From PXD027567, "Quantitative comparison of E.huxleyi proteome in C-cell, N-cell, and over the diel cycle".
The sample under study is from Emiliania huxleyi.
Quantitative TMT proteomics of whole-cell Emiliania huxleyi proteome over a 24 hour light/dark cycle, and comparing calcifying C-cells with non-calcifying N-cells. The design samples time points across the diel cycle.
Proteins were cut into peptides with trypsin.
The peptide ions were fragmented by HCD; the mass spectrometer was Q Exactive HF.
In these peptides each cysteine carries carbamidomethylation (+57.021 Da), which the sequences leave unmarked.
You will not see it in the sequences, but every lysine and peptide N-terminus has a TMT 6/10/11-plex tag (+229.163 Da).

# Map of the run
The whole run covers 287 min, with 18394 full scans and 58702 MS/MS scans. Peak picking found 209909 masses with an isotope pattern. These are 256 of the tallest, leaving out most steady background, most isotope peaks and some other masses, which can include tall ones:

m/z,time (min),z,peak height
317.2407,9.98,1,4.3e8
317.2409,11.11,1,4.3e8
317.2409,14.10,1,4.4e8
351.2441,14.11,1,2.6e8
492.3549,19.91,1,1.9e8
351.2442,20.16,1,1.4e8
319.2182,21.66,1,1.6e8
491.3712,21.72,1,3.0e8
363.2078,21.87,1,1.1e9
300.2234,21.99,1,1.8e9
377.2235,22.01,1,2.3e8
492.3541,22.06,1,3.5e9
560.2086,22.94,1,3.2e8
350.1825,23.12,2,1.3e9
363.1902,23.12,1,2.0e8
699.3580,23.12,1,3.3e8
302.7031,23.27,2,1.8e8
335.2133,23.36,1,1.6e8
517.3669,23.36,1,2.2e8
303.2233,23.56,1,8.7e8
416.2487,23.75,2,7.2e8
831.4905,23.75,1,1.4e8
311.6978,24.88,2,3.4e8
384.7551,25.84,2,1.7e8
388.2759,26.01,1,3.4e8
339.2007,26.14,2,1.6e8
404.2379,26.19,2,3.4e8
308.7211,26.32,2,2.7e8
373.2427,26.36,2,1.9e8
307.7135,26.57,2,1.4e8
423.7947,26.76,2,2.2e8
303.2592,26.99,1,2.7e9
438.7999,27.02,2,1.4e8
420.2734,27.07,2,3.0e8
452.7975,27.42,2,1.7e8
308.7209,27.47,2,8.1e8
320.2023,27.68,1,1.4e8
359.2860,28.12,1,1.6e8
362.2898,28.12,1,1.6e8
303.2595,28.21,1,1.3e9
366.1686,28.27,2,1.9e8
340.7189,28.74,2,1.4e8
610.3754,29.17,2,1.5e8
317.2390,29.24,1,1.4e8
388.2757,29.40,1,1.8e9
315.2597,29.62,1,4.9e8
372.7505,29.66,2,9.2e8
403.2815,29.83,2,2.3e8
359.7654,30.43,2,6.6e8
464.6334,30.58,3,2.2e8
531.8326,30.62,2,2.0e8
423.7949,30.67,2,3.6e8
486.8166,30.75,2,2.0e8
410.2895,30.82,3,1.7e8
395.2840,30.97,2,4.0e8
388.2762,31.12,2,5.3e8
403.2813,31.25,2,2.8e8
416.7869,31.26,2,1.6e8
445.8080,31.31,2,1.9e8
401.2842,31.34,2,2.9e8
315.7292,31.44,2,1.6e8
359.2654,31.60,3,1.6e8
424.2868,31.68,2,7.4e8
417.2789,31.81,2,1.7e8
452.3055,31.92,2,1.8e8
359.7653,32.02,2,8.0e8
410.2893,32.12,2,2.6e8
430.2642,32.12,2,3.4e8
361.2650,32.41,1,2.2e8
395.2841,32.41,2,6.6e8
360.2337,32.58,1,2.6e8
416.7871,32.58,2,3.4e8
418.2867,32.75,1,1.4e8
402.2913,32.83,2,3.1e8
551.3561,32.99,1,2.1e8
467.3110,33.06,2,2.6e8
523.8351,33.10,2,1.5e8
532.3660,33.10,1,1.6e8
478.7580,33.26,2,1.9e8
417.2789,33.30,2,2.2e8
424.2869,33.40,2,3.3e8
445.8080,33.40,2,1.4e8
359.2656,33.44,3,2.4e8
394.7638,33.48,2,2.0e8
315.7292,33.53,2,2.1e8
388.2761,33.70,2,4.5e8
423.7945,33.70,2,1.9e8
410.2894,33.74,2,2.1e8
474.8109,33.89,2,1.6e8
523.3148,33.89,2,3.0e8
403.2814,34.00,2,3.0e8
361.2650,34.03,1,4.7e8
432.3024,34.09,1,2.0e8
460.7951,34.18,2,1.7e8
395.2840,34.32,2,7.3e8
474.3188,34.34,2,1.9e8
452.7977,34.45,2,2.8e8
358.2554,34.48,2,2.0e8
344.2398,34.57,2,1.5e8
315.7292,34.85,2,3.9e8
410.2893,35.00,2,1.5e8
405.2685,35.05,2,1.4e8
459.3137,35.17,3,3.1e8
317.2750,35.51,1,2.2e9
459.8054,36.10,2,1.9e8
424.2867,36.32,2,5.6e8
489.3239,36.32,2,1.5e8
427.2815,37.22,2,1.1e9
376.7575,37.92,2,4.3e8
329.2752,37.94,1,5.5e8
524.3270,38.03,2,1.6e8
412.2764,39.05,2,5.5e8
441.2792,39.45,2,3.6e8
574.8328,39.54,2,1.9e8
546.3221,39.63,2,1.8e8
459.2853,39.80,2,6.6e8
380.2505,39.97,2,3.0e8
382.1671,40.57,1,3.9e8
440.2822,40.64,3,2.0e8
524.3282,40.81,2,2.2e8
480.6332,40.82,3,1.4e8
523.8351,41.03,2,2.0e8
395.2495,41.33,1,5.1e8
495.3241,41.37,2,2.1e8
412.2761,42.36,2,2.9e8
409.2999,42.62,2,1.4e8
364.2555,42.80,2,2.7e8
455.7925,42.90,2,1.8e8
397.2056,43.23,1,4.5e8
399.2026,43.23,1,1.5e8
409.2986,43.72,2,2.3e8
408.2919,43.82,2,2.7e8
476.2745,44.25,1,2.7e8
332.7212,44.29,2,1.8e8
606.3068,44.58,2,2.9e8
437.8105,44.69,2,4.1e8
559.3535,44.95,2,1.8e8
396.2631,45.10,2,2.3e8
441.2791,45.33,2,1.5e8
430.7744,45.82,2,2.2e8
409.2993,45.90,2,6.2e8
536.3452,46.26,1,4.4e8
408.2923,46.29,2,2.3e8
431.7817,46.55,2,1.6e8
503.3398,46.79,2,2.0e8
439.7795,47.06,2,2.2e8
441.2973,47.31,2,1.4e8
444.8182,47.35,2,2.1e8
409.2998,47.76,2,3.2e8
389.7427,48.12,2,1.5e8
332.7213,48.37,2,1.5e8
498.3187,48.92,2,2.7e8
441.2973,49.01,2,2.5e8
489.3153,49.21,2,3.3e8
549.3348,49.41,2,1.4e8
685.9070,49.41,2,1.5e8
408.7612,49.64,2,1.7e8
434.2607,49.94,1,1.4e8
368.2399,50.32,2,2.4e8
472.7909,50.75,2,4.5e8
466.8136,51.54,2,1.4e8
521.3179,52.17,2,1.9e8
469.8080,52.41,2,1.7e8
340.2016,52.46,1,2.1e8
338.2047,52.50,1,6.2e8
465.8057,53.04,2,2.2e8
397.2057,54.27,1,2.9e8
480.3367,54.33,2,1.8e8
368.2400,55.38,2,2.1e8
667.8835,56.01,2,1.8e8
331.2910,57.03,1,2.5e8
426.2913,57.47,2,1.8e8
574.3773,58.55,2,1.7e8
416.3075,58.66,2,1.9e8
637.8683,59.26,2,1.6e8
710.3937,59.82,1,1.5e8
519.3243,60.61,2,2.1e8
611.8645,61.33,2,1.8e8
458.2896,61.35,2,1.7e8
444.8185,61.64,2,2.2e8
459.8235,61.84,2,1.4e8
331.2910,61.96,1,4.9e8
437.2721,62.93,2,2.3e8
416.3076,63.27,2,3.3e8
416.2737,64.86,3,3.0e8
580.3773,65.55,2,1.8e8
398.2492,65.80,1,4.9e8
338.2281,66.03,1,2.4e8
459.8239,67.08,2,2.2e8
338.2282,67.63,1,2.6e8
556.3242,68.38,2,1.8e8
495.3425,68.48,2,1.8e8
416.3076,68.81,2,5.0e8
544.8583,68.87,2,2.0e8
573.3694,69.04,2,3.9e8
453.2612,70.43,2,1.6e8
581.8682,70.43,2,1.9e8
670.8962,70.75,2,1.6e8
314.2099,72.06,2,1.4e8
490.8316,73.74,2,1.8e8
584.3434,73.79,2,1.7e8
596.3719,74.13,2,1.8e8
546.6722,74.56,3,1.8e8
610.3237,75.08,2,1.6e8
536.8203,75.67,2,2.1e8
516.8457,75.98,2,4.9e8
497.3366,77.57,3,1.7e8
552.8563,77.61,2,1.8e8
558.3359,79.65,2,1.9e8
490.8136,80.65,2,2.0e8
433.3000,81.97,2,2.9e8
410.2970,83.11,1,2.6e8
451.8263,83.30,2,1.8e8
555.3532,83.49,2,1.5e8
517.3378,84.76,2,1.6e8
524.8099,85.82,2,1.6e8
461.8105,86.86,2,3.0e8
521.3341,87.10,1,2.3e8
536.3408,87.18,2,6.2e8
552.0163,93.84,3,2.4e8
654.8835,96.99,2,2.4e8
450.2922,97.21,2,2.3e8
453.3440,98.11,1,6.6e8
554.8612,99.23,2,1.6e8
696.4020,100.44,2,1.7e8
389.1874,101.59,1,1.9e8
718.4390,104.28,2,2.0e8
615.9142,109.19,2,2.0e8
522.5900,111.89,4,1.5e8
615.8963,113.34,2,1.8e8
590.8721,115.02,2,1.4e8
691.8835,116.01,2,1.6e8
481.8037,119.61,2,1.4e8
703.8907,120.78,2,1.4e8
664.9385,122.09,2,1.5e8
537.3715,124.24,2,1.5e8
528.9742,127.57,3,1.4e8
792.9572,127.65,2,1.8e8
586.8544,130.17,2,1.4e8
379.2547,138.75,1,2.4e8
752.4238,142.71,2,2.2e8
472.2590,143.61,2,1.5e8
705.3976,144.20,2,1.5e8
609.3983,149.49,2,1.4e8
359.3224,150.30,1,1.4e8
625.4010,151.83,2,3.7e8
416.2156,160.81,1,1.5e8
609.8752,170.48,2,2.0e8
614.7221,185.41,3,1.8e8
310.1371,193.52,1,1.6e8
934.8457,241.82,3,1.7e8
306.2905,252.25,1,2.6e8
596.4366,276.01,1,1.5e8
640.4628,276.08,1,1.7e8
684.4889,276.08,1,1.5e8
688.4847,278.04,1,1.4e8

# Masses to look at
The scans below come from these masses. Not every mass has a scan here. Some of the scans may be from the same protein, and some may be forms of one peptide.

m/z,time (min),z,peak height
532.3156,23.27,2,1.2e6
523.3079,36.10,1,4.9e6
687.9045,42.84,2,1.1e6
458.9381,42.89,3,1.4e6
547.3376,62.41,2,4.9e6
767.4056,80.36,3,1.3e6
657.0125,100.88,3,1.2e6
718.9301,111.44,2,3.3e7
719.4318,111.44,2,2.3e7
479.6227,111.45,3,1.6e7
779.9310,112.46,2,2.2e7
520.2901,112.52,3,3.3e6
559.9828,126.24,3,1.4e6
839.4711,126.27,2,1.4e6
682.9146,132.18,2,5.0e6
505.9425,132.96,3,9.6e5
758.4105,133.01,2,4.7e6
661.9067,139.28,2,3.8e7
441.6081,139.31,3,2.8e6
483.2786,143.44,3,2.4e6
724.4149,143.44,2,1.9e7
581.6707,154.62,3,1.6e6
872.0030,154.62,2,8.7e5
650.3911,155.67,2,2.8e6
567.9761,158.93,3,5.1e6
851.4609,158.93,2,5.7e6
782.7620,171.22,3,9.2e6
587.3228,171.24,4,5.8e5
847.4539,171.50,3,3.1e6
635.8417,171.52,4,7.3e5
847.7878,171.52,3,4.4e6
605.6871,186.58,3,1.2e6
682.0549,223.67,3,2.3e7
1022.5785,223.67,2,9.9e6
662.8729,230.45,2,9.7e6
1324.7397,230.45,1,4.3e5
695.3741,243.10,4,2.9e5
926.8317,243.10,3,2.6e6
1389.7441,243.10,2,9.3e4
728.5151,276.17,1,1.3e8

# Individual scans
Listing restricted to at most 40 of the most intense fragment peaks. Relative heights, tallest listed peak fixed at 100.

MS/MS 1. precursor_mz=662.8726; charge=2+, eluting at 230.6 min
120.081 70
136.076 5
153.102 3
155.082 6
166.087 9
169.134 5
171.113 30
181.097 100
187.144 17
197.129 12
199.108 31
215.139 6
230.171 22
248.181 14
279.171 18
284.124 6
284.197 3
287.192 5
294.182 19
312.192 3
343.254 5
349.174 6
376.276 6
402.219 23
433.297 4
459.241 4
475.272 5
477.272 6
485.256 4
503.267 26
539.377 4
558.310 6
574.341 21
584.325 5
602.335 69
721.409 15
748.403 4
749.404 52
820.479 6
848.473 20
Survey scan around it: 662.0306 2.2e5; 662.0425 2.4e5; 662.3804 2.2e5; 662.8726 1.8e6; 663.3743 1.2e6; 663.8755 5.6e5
Potential peptides:
* GDTVFVPTIF, very high
Identified fragments: 166.087 is y1, 279.171 is y2, 477.272 is y4, 287.192 is b1, 402.219 is b2, 503.267 is b3, 602.335 is b4, 749.404 is b5, 848.473 is b6, 485.256 is b3-H2O, 584.325 is b4-H2O, 475.272 is a3, 574.341 is a4, 721.409 is a5, 820.479 is a6, 169.134 is internal-VP-CO, 171.113 is internal-PT-CO, 181.097 is internal-PT-H2O, 187.144 is internal-TI-CO, 197.129 is internal-VP, 199.108 is internal-PT, 215.139 is internal-TI, 294.182 is internal-PTI-H2O, 312.192 is internal-PTI, 120.081 is imm(F), 230.171 is intact tag

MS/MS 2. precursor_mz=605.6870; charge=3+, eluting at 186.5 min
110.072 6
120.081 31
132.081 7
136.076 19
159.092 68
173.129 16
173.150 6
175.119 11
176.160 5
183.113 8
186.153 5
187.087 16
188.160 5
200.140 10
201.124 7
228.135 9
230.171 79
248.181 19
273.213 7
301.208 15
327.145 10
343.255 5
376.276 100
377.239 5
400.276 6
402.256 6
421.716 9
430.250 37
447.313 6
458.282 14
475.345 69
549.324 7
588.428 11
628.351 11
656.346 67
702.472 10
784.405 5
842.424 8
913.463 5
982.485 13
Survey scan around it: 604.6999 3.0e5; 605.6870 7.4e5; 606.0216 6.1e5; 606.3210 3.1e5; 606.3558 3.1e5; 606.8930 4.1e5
Potential peptides:
* AEPEWASLNLVK, very high
Identified fragments: 376.276 is y1, 475.345 is y2, 588.428 is y3, 702.472 is y4, 301.208 is b1, 430.250 is b2, 656.346 is b4, 842.424 is b5, 913.463 is b6, 982.485 is b7-H2O, 273.213 is a1, 402.256 is a2, 628.351 is a4, 173.129 is internal-SL-CO, 183.113 is internal-SL-H2O, 200.140 is internal-LN-CO, 201.124 is internal-SL, 228.135 is internal-LN, 159.092 is imm(W), 230.171 is intact tag

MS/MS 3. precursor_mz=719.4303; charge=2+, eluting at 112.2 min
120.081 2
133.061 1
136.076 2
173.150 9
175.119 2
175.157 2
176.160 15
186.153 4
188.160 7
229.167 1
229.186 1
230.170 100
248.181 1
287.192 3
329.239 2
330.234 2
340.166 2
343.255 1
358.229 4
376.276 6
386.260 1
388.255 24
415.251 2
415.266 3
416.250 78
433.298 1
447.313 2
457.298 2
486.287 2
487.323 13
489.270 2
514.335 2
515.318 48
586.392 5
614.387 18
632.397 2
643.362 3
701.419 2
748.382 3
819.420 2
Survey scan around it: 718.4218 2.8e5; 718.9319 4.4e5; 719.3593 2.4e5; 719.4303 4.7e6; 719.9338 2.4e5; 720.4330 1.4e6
Potential peptides:
* GAVADAYLAK picked at isotope +1, moderate
Identified fragments: 376.276 is y1, 447.313 is y2, 287.192 is b1, 358.229 is b2, 457.298 is b3, 643.362 is b5, 330.234 is a2, 136.076 is imm(Y), 230.170 is intact tag

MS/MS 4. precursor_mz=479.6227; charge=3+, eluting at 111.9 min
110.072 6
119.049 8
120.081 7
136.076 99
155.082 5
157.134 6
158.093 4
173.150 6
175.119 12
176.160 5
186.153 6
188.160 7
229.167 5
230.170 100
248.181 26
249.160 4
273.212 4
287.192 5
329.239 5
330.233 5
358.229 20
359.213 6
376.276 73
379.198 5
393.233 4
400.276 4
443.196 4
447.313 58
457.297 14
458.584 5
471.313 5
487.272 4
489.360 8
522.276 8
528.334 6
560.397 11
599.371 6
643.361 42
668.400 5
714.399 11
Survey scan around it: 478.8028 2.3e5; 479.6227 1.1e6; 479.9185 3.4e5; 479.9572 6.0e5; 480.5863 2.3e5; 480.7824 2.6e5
Potential peptides:
* GAVADAYLAK, very high
Identified fragments: 376.276 is y1, 447.313 is y2, 560.397 is y3, 287.192 is b1, 358.229 is b2, 457.297 is b3, 528.334 is b4, 643.361 is b5, 714.399 is b6, 330.233 is a2, 136.076 is imm(Y), 230.170 is intact tag

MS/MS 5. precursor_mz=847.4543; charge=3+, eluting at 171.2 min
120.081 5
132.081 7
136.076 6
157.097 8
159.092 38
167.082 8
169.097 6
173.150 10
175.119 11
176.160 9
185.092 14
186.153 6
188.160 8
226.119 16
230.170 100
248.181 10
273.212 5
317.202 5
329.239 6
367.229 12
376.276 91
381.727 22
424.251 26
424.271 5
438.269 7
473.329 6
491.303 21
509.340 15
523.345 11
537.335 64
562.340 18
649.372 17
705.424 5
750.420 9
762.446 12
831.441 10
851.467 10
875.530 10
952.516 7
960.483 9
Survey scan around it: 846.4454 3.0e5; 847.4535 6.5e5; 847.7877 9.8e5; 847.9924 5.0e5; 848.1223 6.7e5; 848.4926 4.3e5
Potential peptides:
* HGLPAGLLDDPSWTTTSADK, very high
Identified fragments: 376.276 is y1, 491.303 is y2, 562.340 is y3, 649.372 is y4, 750.420 is y5, 851.467 is y6, 952.516 is y7, 367.229 is b1, 424.251 is b2, 537.335 is b3, 705.424 is b5, 762.446 is b6, 381.727 is b6^2, 875.530 is b7, 438.269 is b7^2, 509.340 is a3, 157.097 is internal-PS-CO, 167.082 is internal-PS-H2O, 169.097 is internal-PA, 185.092 is internal-PS, 226.119 is internal-PAG, 159.092 is imm(W), 230.170 is intact tag

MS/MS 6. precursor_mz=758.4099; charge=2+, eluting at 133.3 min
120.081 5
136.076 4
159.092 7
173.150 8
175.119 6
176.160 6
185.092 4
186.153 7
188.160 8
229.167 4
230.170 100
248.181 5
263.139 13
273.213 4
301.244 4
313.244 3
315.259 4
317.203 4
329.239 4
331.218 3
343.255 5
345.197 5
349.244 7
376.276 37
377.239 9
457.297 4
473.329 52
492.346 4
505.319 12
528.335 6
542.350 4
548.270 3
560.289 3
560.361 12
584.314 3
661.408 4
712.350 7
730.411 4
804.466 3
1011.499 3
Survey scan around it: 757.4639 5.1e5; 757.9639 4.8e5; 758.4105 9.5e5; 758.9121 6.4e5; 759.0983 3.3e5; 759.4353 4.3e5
Potential peptides:
* FYGDALDEK, very high
Identified fragments: 376.276 is y1, 505.319 is y2, 804.466 is y5, 377.239 is b1, 712.350 is b4, 1011.499 is b7, 349.244 is a1, 120.081 is imm(F), 136.076 is imm(Y), 230.170 is intact tag

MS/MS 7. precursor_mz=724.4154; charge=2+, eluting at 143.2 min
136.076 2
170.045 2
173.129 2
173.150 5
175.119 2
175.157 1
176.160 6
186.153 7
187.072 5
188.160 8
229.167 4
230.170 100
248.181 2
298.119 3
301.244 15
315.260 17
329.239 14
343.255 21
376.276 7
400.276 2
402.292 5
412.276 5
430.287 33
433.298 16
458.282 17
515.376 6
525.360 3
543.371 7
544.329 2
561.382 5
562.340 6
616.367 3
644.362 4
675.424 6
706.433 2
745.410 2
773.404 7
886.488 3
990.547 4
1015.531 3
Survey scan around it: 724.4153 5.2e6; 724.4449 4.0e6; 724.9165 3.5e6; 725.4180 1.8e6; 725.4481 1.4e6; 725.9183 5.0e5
Potential peptides:
* VEWELEGK, very high
Identified fragments: 376.276 is y1, 433.298 is y2, 562.340 is y3, 675.424 is y4, 990.547 is y6, 329.239 is b1, 458.282 is b2, 644.362 is b3, 773.404 is b4, 886.488 is b5, 1015.531 is b6, 544.329 is y3-H2O, 301.244 is a1, 430.287 is a2, 616.367 is a3, 745.410 is a4, 230.170 is intact tag

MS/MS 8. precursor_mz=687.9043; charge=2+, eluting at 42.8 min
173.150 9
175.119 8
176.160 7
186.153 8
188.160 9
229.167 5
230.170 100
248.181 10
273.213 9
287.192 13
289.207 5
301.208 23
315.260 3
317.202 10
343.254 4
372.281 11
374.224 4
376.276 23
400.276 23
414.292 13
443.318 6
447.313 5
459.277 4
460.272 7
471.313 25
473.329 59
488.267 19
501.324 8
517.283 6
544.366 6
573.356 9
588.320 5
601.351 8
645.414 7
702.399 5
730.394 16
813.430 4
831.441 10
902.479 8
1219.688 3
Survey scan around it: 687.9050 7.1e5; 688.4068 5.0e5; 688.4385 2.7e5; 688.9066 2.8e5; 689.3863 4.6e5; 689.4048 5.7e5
Potential peptides:
* SGNLETAPK, very high
Identified fragments: 376.276 is y1, 473.329 is y2, 544.366 is y3, 645.414 is y4, 317.202 is b1, 374.224 is b2, 488.267 is b3, 601.351 is b4, 730.394 is b5, 831.441 is b6, 902.479 is b7, 813.430 is b6-H2O, 289.207 is a1, 460.272 is a3, 573.356 is a4, 702.399 is a5, 230.170 is intact tag

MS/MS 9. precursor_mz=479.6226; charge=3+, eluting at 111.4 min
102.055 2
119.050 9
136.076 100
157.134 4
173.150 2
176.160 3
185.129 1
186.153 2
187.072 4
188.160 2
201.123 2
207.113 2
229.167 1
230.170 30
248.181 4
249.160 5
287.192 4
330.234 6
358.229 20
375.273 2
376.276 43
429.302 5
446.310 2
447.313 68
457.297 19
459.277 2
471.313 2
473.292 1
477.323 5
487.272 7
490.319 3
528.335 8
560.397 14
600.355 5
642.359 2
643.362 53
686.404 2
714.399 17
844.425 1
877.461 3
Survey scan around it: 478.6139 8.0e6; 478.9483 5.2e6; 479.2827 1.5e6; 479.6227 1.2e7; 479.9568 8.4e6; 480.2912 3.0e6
The same precursor as scan 4. Recurring here: scan 4's b2, b3, b4, b5, b6, y1, y2 and y3.
Potential peptides:
* GAVADAYLAK, very high
Identified fragments: 376.276 is y1, 447.313 is y2, 560.397 is y3, 287.192 is b1, 358.229 is b2, 457.297 is b3, 528.335 is b4, 643.362 is b5, 714.399 is b6, 877.461 is b7, 330.234 is a2, 429.302 is a3, 686.404 is a6, 157.134 is internal-LA-CO, 185.129 is internal-LA, 187.072 is internal-AD, 136.076 is imm(Y), 230.170 is intact tag

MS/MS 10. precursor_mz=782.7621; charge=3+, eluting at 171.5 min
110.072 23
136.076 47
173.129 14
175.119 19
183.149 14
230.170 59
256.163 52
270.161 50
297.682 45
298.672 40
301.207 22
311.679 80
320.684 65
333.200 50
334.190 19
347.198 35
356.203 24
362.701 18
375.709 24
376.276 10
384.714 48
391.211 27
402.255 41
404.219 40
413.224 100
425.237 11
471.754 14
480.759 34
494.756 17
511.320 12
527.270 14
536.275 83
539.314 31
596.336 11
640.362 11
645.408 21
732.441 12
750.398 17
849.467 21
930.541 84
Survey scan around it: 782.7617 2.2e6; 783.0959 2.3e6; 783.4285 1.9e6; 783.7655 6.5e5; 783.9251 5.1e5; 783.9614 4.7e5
Potential peptides:
* ATHTAGGYTVIDPTSPIFLR, very high
Identified fragments: 175.119 is y1, 645.408 is y5, 732.441 is y6, 930.541 is y8, 301.207 is b1, 402.255 is b2, 539.314 is b3, 270.161 is b3^2, 640.362 is b4, 320.684 is b4^2, 356.203 is b5^2, 384.714 is b6^2, 413.224 is b7^2, 494.756 is b8^2, 311.679 is b4-H2O^2, 347.198 is b5-H2O^2, 375.709 is b6-H2O^2, 404.219 is b7-H2O^2, 536.275 is b9-H2O^2, 511.320 is a3, 425.237 is internal-VIDP, 110.072 is imm(H), 136.076 is imm(Y), 230.170 is intact tag

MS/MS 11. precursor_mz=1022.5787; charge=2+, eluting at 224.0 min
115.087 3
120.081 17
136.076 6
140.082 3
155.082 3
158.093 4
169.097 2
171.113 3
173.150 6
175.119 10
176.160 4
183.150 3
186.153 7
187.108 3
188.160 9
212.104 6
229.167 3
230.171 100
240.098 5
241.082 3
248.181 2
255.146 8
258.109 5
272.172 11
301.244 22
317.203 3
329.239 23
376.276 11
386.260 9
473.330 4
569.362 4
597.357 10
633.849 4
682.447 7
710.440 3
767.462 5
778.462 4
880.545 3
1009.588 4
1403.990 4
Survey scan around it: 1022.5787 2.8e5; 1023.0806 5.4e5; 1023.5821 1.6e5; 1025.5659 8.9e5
Potential peptides:
* VGPNIGLEQEFFLVPR, very high
Identified fragments: 175.119 is y1, 272.172 is y2, 778.462 is y6, 329.239 is b1, 386.260 is b2, 597.357 is b4, 710.440 is b5, 767.462 is b6, 880.545 is b7, 1009.588 is b8, 158.093 is y1-NH3, 255.146 is y2-NH3, 301.244 is a1, 569.362 is a4, 682.447 is a5, 120.081 is imm(F), 230.171 is intact tag

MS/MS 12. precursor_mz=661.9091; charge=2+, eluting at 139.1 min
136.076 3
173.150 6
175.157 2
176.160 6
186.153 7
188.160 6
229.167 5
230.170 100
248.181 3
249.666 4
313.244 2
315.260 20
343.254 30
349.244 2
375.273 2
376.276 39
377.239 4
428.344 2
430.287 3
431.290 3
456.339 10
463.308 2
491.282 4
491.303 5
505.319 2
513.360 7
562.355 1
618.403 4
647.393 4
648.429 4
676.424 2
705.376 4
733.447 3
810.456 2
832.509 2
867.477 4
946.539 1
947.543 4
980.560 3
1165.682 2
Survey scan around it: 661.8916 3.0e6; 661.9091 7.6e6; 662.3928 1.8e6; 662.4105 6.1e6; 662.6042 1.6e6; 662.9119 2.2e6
Potential peptides:
* LLGYGVDK, very high
Identified fragments: 376.276 is y1, 491.303 is y2, 647.393 is y4, 810.456 is y5, 867.477 is y6, 980.560 is y7, 343.254 is b1, 456.339 is b2, 513.360 is b3, 676.424 is b4, 733.447 is b5, 832.509 is b6, 947.543 is b7, 315.260 is a1, 428.344 is a2, 648.429 is a4, 136.076 is imm(Y), 230.170 is intact tag

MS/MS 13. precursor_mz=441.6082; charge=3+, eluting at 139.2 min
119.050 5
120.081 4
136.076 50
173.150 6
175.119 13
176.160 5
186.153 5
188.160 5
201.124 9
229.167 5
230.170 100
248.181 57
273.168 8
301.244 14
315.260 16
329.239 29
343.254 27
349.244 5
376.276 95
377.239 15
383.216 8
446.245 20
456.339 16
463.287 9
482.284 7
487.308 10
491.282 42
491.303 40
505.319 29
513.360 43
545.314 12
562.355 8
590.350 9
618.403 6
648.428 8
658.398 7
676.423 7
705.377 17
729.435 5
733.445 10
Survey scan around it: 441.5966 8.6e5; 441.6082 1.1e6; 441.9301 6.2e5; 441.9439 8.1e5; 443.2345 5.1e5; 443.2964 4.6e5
The same neutral mass as scan 12, in a different charge state and at about the same time. The peaks in common include scan 12's b1, b2, b3, b4, b5, y1 and y2.
Potential peptides:
* LLGYGVDK, very high
Identified fragments: 376.276 is y1, 491.303 is y2, 343.254 is b1, 456.339 is b2, 513.360 is b3, 676.423 is b4, 733.445 is b5, 315.260 is a1, 648.428 is a4, 136.076 is imm(Y), 230.170 is intact tag

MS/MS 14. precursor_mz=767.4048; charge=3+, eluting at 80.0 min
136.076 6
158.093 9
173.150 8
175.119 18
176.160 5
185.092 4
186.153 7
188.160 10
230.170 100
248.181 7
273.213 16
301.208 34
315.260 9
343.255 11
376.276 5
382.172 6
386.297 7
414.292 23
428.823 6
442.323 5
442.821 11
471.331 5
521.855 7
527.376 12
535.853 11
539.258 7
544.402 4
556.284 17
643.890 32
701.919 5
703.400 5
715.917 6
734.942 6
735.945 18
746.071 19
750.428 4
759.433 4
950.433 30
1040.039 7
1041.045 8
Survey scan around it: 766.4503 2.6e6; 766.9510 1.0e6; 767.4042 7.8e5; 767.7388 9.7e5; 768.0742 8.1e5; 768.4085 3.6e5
Potential peptides:
* ALLKGETDGSSYPSGGM[Oxidation]R, very high
Identified fragments: 175.119 is y1, 301.208 is b1, 414.292 is b2, 527.376 is b3, 442.821 is b4^2, 471.331 is b5^2, 535.853 is b6^2, 643.890 is b8^2, 715.917 is b10^2, 759.433 is b11^2, 158.093 is y1-NH3, 556.284 is y6-CH4SO, 950.433 is y10-CH4SO, 750.428 is b11-H2O^2, 273.213 is a1, 386.297 is a2, 746.071 is precursor-CH4SO^3, 136.076 is imm(Y), 230.170 is intact tag

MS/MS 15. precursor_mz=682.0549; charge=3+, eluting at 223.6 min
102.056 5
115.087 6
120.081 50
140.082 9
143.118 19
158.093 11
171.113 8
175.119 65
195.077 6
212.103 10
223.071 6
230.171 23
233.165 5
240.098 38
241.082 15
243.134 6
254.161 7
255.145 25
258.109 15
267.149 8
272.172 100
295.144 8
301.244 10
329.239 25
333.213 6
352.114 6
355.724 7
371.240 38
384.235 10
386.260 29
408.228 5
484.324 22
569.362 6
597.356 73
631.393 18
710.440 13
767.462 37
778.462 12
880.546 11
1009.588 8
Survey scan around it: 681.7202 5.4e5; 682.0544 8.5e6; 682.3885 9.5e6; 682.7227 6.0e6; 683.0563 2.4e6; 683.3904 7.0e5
The same neutral mass as scan 11, at another charge and at about the same time. Recurring here: that scan's b4, b5, b6, b7, b8, y1, y2 and y6.
Potential peptides:
* VGPNIGLEQEFFLVPR, very high
Identified fragments: 175.119 is y1, 272.172 is y2, 371.240 is y3, 484.324 is y4, 631.393 is y5, 778.462 is y6, 329.239 is b1, 386.260 is b2, 597.356 is b4, 710.440 is b5, 767.462 is b6, 880.546 is b7, 1009.588 is b8, 158.093 is y1-NH3, 254.161 is y2-H2O, 255.145 is y2-NH3, 301.244 is a1, 569.362 is a4, 143.118 is internal-IG-CO, 171.113 is internal-IG, 212.103 is internal-PN, 240.098 is internal-EQ-H2O, 243.134 is internal-LE, 258.109 is internal-EQ, 267.149 is internal-FF-CO, 295.144 is internal-FF, 408.228 is internal-FFL, 102.056 is imm(E), 120.081 is imm(F), 230.171 is intact tag

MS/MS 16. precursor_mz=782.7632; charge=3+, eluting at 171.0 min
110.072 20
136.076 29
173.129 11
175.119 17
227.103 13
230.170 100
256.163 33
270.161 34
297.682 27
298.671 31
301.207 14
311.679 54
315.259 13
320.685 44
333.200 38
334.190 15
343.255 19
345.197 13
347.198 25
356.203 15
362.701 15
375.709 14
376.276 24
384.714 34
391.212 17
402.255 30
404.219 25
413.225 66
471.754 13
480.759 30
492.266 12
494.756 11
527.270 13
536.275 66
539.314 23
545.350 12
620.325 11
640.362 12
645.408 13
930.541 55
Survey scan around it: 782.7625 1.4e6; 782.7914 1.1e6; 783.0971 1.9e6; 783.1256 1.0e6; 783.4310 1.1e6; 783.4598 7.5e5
The same precursor as scan 10. The peaks in common include that scan's b4^2, b5^2, b6^2, b7^2, b8^2, y1, y5 and y8.
Potential peptides:
* ATHTAGGYTVIDPTSPIFLR, very high
Identified fragments: 175.119 is y1, 645.408 is y5, 930.541 is y8, 301.207 is b1, 402.255 is b2, 539.314 is b3, 270.161 is b3^2, 640.362 is b4, 320.685 is b4^2, 356.203 is b5^2, 384.714 is b6^2, 413.225 is b7^2, 494.756 is b8^2, 311.679 is b4-H2O^2, 347.198 is b5-H2O^2, 375.709 is b6-H2O^2, 404.219 is b7-H2O^2, 536.275 is b9-H2O^2, 110.072 is imm(H), 136.076 is imm(Y), 230.170 is intact tag

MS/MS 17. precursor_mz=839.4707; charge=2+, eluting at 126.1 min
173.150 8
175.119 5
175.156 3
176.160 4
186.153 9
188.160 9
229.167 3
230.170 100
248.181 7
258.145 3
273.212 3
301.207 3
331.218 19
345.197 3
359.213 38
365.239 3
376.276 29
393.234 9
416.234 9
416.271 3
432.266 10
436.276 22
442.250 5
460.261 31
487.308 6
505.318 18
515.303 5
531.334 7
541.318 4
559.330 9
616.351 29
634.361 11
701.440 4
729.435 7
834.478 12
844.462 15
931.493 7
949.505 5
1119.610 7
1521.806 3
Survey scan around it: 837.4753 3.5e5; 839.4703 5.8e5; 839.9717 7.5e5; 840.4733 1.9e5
Potential peptides:
* ETVGIDSIEEK, very high
Identified fragments: 376.276 is y1, 505.318 is y2, 634.361 is y3, 834.478 is y5, 949.505 is y6, 1119.610 is y8, 359.213 is b1, 460.261 is b2, 559.330 is b3, 616.351 is b4, 729.435 is b5, 844.462 is b6, 931.493 is b7, 487.308 is y2-H2O, 442.250 is b2-H2O, 541.318 is b3-H2O, 331.218 is a1, 432.266 is a2, 531.334 is a3, 701.440 is a5, 258.145 is internal-TVG, 230.170 is intact tag

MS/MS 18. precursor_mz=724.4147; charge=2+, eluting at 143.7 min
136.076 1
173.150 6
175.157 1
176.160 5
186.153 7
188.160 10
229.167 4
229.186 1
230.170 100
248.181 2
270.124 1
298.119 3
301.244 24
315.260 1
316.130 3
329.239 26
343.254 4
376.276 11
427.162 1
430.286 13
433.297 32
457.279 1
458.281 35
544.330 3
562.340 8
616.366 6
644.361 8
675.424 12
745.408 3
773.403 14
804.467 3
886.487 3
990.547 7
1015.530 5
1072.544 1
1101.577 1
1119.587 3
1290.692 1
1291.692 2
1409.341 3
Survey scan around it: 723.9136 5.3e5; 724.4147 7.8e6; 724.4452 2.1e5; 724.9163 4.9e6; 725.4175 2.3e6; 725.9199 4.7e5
The same precursor as scan 7. Recurring here: scan 7's b4, b5, b6, y1, y2, y3, y4 and y6.
Potential peptides:
* VEWELEGK, very high
Identified fragments: 376.276 is y1, 433.297 is y2, 562.340 is y3, 675.424 is y4, 804.467 is y5, 990.547 is y6, 1119.587 is y7, 329.239 is b1, 458.281 is b2, 644.361 is b3, 773.403 is b4, 886.487 is b5, 1015.530 is b6, 1072.544 is b7, 544.330 is y3-H2O, 1101.577 is y7-H2O, 301.244 is a1, 430.286 is a2, 616.366 is a3, 745.408 is a4, 298.119 is internal-EW-H2O, 316.130 is internal-EW, 230.170 is intact tag

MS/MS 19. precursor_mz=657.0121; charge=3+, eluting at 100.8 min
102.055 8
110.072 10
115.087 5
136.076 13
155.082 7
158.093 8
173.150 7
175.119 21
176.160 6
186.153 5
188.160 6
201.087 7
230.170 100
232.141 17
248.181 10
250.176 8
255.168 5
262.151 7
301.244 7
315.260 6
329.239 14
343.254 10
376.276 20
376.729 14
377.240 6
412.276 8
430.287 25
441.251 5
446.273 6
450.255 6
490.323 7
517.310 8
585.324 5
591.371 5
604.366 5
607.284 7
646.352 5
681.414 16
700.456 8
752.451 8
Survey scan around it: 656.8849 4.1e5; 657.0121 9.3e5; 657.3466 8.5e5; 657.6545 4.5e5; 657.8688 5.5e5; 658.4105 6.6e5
Potential peptides:
* VTPPGAEAANGEEAALSR, very high
Identified fragments: 175.119 is y1, 262.151 is y2, 446.273 is y4, 517.310 is y5, 646.352 is y6, 329.239 is b1, 430.287 is b2, 681.414 is b5, 752.451 is b6, 158.093 is y1-NH3, 412.276 is b2-H2O, 301.244 is a1, 102.055 is imm(E), 230.170 is intact tag

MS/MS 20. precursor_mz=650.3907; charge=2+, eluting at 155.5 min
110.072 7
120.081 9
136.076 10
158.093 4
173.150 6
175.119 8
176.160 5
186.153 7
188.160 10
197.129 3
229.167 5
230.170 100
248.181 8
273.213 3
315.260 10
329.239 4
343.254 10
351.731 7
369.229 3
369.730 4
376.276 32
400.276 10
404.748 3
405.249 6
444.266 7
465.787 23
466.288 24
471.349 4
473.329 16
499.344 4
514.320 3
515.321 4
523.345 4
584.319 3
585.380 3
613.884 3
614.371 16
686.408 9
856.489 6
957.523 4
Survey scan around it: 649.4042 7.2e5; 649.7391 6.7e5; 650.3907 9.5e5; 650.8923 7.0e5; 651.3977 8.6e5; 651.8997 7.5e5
Potential peptides:
* LGVDYFK, very high
Identified fragments: 376.276 is y1, 523.345 is y2, 686.408 is y3, 957.523 is y6, 343.254 is b1, 400.276 is b2, 499.344 is b3, 614.371 is b4, 315.260 is a1, 471.349 is a3, 120.081 is imm(F), 136.076 is imm(Y), 230.170 is intact tag

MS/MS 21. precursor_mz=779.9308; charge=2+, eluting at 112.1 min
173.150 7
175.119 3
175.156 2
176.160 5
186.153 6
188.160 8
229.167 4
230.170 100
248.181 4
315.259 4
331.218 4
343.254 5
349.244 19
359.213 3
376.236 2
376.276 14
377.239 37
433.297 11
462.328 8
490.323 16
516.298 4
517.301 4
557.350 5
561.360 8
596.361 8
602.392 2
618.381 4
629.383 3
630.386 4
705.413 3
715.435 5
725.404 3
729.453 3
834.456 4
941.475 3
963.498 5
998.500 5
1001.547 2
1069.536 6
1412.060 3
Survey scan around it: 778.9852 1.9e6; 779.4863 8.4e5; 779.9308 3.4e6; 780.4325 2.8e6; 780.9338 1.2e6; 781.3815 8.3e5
Potential peptides:
* FIAGSEEYGK, very high
Identified fragments: 376.276 is y1, 433.297 is y2, 596.361 is y3, 725.404 is y4, 941.475 is y6, 998.500 is y7, 1069.536 is y8, 377.239 is b1, 490.323 is b2, 561.360 is b3, 618.381 is b4, 705.413 is b5, 834.456 is b6, 963.498 is b7, 349.244 is a1, 462.328 is a2, 230.170 is intact tag

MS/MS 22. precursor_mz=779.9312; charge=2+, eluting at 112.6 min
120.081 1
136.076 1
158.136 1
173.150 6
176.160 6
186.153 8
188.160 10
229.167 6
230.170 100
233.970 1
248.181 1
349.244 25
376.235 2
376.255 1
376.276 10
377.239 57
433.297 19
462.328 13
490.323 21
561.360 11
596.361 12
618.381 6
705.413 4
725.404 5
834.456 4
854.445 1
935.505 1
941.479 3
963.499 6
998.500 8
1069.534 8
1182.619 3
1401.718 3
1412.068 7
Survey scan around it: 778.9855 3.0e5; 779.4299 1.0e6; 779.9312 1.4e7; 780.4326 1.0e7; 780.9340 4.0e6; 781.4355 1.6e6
Same precursor as scan 21. The peaks in common include scan 21's b7, y1, y2, y3, y4, y6, y7 and y8.
Potential peptides:
* FIAGSEEYGK, very high
Identified fragments: 376.276 is y1, 433.297 is y2, 596.361 is y3, 725.404 is y4, 854.445 is y5, 941.479 is y6, 998.500 is y7, 1069.534 is y8, 1182.619 is y9, 377.239 is b1, 490.323 is b2, 561.360 is b3, 618.381 is b4, 705.413 is b5, 834.456 is b6, 963.499 is b7, 349.244 is a1, 462.328 is a2, 935.505 is a7, 120.081 is imm(F), 136.076 is imm(Y), 230.170 is intact tag

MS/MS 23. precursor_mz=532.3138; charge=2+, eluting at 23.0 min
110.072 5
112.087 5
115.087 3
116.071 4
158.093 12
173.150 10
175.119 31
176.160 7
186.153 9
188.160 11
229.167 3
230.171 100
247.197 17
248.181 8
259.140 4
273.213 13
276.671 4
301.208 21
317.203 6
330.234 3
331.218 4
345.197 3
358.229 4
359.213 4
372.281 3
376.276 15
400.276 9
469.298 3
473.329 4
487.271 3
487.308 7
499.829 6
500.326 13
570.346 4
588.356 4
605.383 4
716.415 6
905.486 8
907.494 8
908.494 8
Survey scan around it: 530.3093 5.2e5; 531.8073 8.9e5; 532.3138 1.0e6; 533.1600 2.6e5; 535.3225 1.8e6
Potential peptides:
* AVSTQATR picked at isotope +1, very high
Identified fragments: 175.119 is y1, 301.208 is b1, 400.276 is b2, 487.308 is b3, 588.356 is b4, 716.415 is b5, 158.093 is y1-NH3, 259.140 is y2-NH3, 469.298 is b3-H2O, 570.346 is b4-H2O, 273.213 is a1, 372.281 is a2, 112.087 is imm(R-NH3), 230.171 is intact tag

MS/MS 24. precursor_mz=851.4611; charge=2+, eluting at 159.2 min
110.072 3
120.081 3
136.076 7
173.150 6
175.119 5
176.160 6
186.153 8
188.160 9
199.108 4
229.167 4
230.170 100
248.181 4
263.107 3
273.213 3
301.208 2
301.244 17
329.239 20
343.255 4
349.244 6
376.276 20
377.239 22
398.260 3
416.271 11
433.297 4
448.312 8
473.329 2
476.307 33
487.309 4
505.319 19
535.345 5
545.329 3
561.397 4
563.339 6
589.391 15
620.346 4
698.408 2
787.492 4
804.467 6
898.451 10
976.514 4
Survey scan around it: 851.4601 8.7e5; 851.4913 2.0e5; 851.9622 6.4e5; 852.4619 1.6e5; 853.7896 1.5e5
Against scan 6, the neutral mass is about 186.10 Da heavier. Recurring here: that scan's y1, y2 and y5. Shifted by that mass: that scan's b1 to 563.339 (b3 here), b4 to 898.451 (b6 here).
Potential peptides:
* VSFYGDALDEK, very high
Identified fragments: 376.276 is y1, 505.319 is y2, 620.346 is y3, 804.467 is y5, 976.514 is y7, 329.239 is b1, 416.271 is b2, 563.339 is b3, 898.451 is b6, 487.309 is y2-H2O, 398.260 is b2-H2O, 545.329 is b3-H2O, 301.244 is a1, 535.345 is a3, 120.081 is imm(F), 136.076 is imm(Y), 230.170 is intact tag

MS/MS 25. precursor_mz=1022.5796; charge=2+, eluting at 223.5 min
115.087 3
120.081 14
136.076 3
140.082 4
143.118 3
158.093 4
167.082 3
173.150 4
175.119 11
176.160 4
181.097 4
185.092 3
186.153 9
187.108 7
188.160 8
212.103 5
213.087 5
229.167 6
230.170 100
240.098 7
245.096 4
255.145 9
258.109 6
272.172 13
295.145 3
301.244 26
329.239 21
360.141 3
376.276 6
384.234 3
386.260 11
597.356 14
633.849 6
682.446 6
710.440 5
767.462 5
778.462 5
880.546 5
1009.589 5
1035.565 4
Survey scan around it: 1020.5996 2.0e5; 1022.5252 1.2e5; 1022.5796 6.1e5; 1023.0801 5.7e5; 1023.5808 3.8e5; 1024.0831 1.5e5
The same neutral mass as scan 15, in a different charge state and at about the same time. Recurring here: scan 15's b4, b5, b6, b7, b8, y1, y2 and y6.
Potential peptides:
* VGPNIGLEQEFFLVPR, very high
Identified fragments: 175.119 is y1, 272.172 is y2, 778.462 is y6, 1035.565 is y8, 329.239 is b1, 386.260 is b2, 597.356 is b4, 710.440 is b5, 767.462 is b6, 880.546 is b7, 1009.589 is b8, 158.093 is y1-NH3, 255.145 is y2-NH3, 301.244 is a1, 682.446 is a5, 212.103 is internal-PN, 240.098 is internal-EQ-H2O, 258.109 is internal-EQ, 295.145 is internal-FF, 120.081 is imm(F), 230.170 is intact tag

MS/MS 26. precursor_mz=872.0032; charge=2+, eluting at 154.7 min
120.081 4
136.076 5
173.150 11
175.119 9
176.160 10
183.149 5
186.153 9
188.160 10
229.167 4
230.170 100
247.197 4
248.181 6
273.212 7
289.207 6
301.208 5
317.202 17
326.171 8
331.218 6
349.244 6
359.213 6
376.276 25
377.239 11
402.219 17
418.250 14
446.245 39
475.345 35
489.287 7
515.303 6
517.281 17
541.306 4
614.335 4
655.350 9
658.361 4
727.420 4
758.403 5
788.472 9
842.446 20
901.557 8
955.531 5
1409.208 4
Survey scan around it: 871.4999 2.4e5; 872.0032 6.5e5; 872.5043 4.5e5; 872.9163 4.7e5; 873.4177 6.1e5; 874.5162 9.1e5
Potential peptides:
* SEAPLDLPTDVK, very high
Identified fragments: 376.276 is y1, 475.345 is y2, 788.472 is y5, 901.557 is y6, 317.202 is b1, 446.245 is b2, 517.281 is b3, 614.335 is b4, 727.420 is b5, 842.446 is b6, 955.531 is b7, 289.207 is a1, 418.250 is a2, 489.287 is a3, 326.171 is internal-PLD, 230.170 is intact tag

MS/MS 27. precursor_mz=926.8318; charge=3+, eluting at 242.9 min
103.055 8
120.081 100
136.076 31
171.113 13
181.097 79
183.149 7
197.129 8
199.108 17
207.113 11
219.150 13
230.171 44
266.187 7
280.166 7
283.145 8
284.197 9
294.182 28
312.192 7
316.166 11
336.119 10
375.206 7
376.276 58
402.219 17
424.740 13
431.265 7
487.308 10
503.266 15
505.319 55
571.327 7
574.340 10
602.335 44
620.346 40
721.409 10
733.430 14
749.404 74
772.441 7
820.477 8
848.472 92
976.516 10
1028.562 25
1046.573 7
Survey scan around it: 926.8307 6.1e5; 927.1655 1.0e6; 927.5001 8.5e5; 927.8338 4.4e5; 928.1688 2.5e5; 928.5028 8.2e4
Compared with scan 24, the neutral mass is about 1076.57 Da heavier. Shared peaks include that scan's y1, y2, y3 and y7.
Potential peptides:
* GDTVFVPTIFVSFYGDALDEK, very high
Identified fragments: 376.276 is y1, 505.319 is y2, 620.346 is y3, 733.430 is y4, 976.516 is y7, 402.219 is b2, 503.266 is b3, 602.335 is b4, 749.404 is b5, 848.472 is b6, 1046.573 is b8, 487.308 is y2-H2O, 1028.562 is b8-H2O, 574.340 is a4, 721.409 is a5, 820.477 is a6, 171.113 is internal-PT-CO, 181.097 is internal-PT-H2O, 197.129 is internal-VP, 199.108 is internal-PT, 294.182 is internal-PTI-H2O, 312.192 is internal-PTI, 336.119 is internal-YGD, 120.081 is imm(F), 136.076 is imm(Y), 230.171 is intact tag

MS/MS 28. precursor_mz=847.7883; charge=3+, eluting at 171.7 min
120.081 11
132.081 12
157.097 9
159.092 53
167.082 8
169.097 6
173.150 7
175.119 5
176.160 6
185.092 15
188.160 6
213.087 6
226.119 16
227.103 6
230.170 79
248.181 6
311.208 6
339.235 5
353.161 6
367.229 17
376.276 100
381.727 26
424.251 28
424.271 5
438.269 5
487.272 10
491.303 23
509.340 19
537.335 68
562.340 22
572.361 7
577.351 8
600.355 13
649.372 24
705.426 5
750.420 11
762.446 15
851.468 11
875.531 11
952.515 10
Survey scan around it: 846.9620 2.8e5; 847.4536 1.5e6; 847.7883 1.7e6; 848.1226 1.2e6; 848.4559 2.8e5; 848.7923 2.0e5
Potential peptides:
* HGLPAGLLDDPSWTTTSADK picked at isotope +1, very high
Identified fragments: 376.276 is y1, 491.303 is y2, 562.340 is y3, 649.372 is y4, 750.420 is y5, 851.468 is y6, 952.515 is y7, 367.229 is b1, 424.251 is b2, 537.335 is b3, 705.426 is b5, 762.446 is b6, 381.727 is b6^2, 875.531 is b7, 438.269 is b7^2, 339.235 is a1, 509.340 is a3, 157.097 is internal-PS-CO, 167.082 is internal-PS-H2O, 169.097 is internal-PA, 185.092 is internal-PS, 213.087 is internal-DP, 226.119 is internal-PAG, 159.092 is imm(W), 230.170 is intact tag

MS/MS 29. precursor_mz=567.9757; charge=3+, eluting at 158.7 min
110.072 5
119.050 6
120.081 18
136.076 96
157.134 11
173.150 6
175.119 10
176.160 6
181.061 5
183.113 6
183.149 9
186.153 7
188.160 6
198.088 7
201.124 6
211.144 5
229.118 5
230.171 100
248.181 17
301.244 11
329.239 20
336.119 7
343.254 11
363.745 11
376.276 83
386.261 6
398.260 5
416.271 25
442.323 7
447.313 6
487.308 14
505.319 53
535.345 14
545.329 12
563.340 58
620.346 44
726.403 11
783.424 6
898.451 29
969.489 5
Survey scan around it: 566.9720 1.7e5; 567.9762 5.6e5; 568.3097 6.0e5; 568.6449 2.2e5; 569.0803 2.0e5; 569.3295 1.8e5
The same neutral mass as scan 24, in a different charge state. The peaks in common include that scan's b1, b2, b3, b6, y1, y2 and y3.
Potential peptides:
* VSFYGDALDEK, very high
Identified fragments: 376.276 is y1, 505.319 is y2, 620.346 is y3, 329.239 is b1, 416.271 is b2, 563.340 is b3, 726.403 is b4, 783.424 is b5, 898.451 is b6, 969.489 is b7, 487.308 is y2-H2O, 398.260 is b2-H2O, 545.329 is b3-H2O, 301.244 is a1, 535.345 is a3, 201.124 is internal-LD-CO, 229.118 is internal-LD, 336.119 is internal-YGD, 120.081 is imm(F), 136.076 is imm(Y), 230.171 is intact tag

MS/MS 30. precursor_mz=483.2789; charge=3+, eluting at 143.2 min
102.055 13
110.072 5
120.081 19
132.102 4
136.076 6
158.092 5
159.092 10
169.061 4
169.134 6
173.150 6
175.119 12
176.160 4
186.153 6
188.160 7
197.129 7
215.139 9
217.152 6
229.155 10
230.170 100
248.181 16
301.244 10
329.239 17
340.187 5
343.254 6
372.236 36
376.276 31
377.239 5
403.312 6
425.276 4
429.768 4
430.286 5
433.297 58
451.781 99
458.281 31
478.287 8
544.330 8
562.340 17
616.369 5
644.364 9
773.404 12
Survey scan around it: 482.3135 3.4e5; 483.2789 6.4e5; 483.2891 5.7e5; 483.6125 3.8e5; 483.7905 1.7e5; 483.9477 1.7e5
Same neutral mass as scan 18, at another charge. Recurring here: that scan's b1, b2, b3, b4, y1, y2 and y3.
Potential peptides:
* VEWELEGK, very high
Identified fragments: 376.276 is y1, 433.297 is y2, 217.152 is y2^2, 562.340 is y3, 329.239 is b1, 458.281 is b2, 644.364 is b3, 773.404 is b4, 544.330 is y3-H2O, 301.244 is a1, 430.286 is a2, 616.369 is a3, 102.055 is imm(E), 159.092 is imm(W), 230.170 is intact tag

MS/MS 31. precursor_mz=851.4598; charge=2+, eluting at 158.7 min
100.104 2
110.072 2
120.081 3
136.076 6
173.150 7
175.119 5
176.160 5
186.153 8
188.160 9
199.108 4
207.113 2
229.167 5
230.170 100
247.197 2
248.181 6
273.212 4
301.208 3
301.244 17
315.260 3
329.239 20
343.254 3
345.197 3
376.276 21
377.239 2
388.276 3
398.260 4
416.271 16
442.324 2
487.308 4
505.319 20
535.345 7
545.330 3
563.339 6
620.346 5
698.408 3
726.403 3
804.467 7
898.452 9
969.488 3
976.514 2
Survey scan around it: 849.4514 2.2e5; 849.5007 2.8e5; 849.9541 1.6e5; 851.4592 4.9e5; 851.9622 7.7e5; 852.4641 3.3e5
The same neutral mass as scan 29, in a different charge state and at about the same time. Recurring here: that scan's b2, b3, b4, b6, b7, y1, y2 and y3.
Potential peptides:
* VSFYGDALDEK, very high
Identified fragments: 376.276 is y1, 505.319 is y2, 620.346 is y3, 804.467 is y5, 976.514 is y7, 329.239 is b1, 416.271 is b2, 563.339 is b3, 726.403 is b4, 898.452 is b6, 969.488 is b7, 487.308 is y2-H2O, 398.260 is b2-H2O, 545.330 is b3-H2O, 301.244 is a1, 388.276 is a2, 535.345 is a3, 698.408 is a4, 120.081 is imm(F), 136.076 is imm(Y), 230.170 is intact tag

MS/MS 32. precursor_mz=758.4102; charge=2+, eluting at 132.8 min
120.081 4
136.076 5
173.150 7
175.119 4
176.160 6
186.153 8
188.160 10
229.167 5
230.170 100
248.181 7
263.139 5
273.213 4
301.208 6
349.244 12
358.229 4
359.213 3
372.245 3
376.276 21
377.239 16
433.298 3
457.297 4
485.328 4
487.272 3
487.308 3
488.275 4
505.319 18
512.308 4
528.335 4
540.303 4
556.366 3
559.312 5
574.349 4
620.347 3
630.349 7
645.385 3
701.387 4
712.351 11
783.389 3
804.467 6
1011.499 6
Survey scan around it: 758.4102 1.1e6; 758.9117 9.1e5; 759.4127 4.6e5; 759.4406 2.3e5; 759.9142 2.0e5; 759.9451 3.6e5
Same precursor as scan 6. Recurring here: scan 6's b1, b4, b7, y1, y2 and y5.
Potential peptides:
* FYGDALDEK, very high
Identified fragments: 376.276 is y1, 505.319 is y2, 620.347 is y3, 804.467 is y5, 377.239 is b1, 540.303 is b2, 712.351 is b4, 783.389 is b5, 1011.499 is b7, 487.308 is y2-H2O, 349.244 is a1, 512.308 is a2, 120.081 is imm(F), 136.076 is imm(Y), 230.170 is intact tag

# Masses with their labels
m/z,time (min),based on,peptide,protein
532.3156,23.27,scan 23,AVSTQATR picked at isotope +1,GS catalytic domain-containing protein (A0A7S3SNW3)
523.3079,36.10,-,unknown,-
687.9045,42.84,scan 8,SGNLETAPK,UDP-galactopyranose mutase C-terminal domain-containing protein (A0A7S3SM08)
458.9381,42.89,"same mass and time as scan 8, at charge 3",SGNLETAPK,UDP-galactopyranose mutase C-terminal domain-containing protein (A0A7S3SM08)
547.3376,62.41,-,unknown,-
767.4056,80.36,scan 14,ALLKGETDGSSYPSGGM[Oxidation]R,GS catalytic domain-containing protein (A0A7S3SNW3)
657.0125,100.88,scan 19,VTPPGAEAANGEEAALSR,UDP-galactopyranose mutase C-terminal domain-containing protein (A0A7S3SM08)
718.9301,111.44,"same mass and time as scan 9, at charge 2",GAVADAYLAK,GS catalytic domain-containing protein (A0A7S3SNW3)
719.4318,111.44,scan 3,GAVADAYLAK picked at isotope +1 (uncertain),"GS catalytic domain-containing protein (A0A7S3SNW3), if the peptide is right"
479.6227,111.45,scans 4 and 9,GAVADAYLAK,GS catalytic domain-containing protein (A0A7S3SNW3)
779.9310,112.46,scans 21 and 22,FIAGSEEYGK,GS catalytic domain-containing protein (A0A7S3SNW3)
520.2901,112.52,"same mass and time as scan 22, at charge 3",FIAGSEEYGK,GS catalytic domain-containing protein (A0A7S3SNW3)
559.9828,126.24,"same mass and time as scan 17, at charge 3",ETVGIDSIEEK,UDP-galactopyranose mutase C-terminal domain-containing protein (A0A7S3SM08)
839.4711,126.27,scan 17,ETVGIDSIEEK,UDP-galactopyranose mutase C-terminal domain-containing protein (A0A7S3SM08)
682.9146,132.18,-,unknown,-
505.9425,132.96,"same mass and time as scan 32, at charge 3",FYGDALDEK,GS catalytic domain-containing protein (A0A7S3SNW3)
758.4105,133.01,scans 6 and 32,FYGDALDEK,GS catalytic domain-containing protein (A0A7S3SNW3)
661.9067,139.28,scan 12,LLGYGVDK,GS catalytic domain-containing protein (A0A7S3SNW3)
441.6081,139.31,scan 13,LLGYGVDK,GS catalytic domain-containing protein (A0A7S3SNW3)
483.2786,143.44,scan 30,VEWELEGK,GS catalytic domain-containing protein (A0A7S3SNW3)
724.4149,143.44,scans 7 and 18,VEWELEGK,GS catalytic domain-containing protein (A0A7S3SNW3)
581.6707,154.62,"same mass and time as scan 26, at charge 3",SEAPLDLPTDVK,UDP-galactopyranose mutase C-terminal domain-containing protein (A0A7S3SM08)
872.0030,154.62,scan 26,SEAPLDLPTDVK,UDP-galactopyranose mutase C-terminal domain-containing protein (A0A7S3SM08)
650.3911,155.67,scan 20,LGVDYFK,UDP-galactopyranose mutase C-terminal domain-containing protein (A0A7S3SM08)
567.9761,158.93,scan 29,VSFYGDALDEK,GS catalytic domain-containing protein (A0A7S3SNW3)
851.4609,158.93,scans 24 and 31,VSFYGDALDEK,GS catalytic domain-containing protein (A0A7S3SNW3)
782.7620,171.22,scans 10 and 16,ATHTAGGYTVIDPTSPIFLR,GS catalytic domain-containing protein (A0A7S3SNW3)
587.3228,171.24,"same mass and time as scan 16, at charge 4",ATHTAGGYTVIDPTSPIFLR,GS catalytic domain-containing protein (A0A7S3SNW3)
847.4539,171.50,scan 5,HGLPAGLLDDPSWTTTSADK,GS catalytic domain-containing protein (A0A7S3SNW3)
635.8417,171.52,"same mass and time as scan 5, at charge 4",HGLPAGLLDDPSWTTTSADK,GS catalytic domain-containing protein (A0A7S3SNW3)
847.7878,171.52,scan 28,HGLPAGLLDDPSWTTTSADK picked at isotope +1,GS catalytic domain-containing protein (A0A7S3SNW3)
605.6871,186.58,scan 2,AEPEWASLNLVK,UDP-galactopyranose mutase C-terminal domain-containing protein (A0A7S3SM08)
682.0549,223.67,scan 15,VGPNIGLEQEFFLVPR,GS catalytic domain-containing protein (A0A7S3SNW3)
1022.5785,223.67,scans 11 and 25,VGPNIGLEQEFFLVPR,GS catalytic domain-containing protein (A0A7S3SNW3)
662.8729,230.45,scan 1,GDTVFVPTIF,GS catalytic domain-containing protein (A0A7S3SNW3)
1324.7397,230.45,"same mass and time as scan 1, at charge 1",GDTVFVPTIF,GS catalytic domain-containing protein (A0A7S3SNW3)
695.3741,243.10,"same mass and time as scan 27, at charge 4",GDTVFVPTIFVSFYGDALDEK,GS catalytic domain-containing protein (A0A7S3SNW3)
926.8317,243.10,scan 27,GDTVFVPTIFVSFYGDALDEK,GS catalytic domain-containing protein (A0A7S3SNW3)
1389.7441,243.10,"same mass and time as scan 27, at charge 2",GDTVFVPTIFVSFYGDALDEK,GS catalytic domain-containing protein (A0A7S3SNW3)
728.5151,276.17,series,"likely an ethoxylated polymer, one of a series 44.026 Da apart in neutral mass",-

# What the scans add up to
- Scans 1, 4, 5, 6, 7, 9, 10, 11, 12, 13, 14, 15, 16, 18, 21, 22, 23, 24, 25, 27, 28, 29, 30, 31 and 32: 13 peptides of GS catalytic domain-containing protein (EHUX00137_LOCUS23940, A0A7S3SNW3). These scans cover residues 41-50, 55-84, 134-200, 209-216 and 220-243 of its 722 residues. Scan 3 may belong here too.
- Scans 2, 8, 17, 19, 20 and 26: 6 peptides of UDP-galactopyranose mutase C-terminal domain-containing protein (EHUX00137_LOCUS22609, A0A7S3SM08). These scans cover residues 35-57, 61-81, 211-228 and 302-308 of its 476 residues.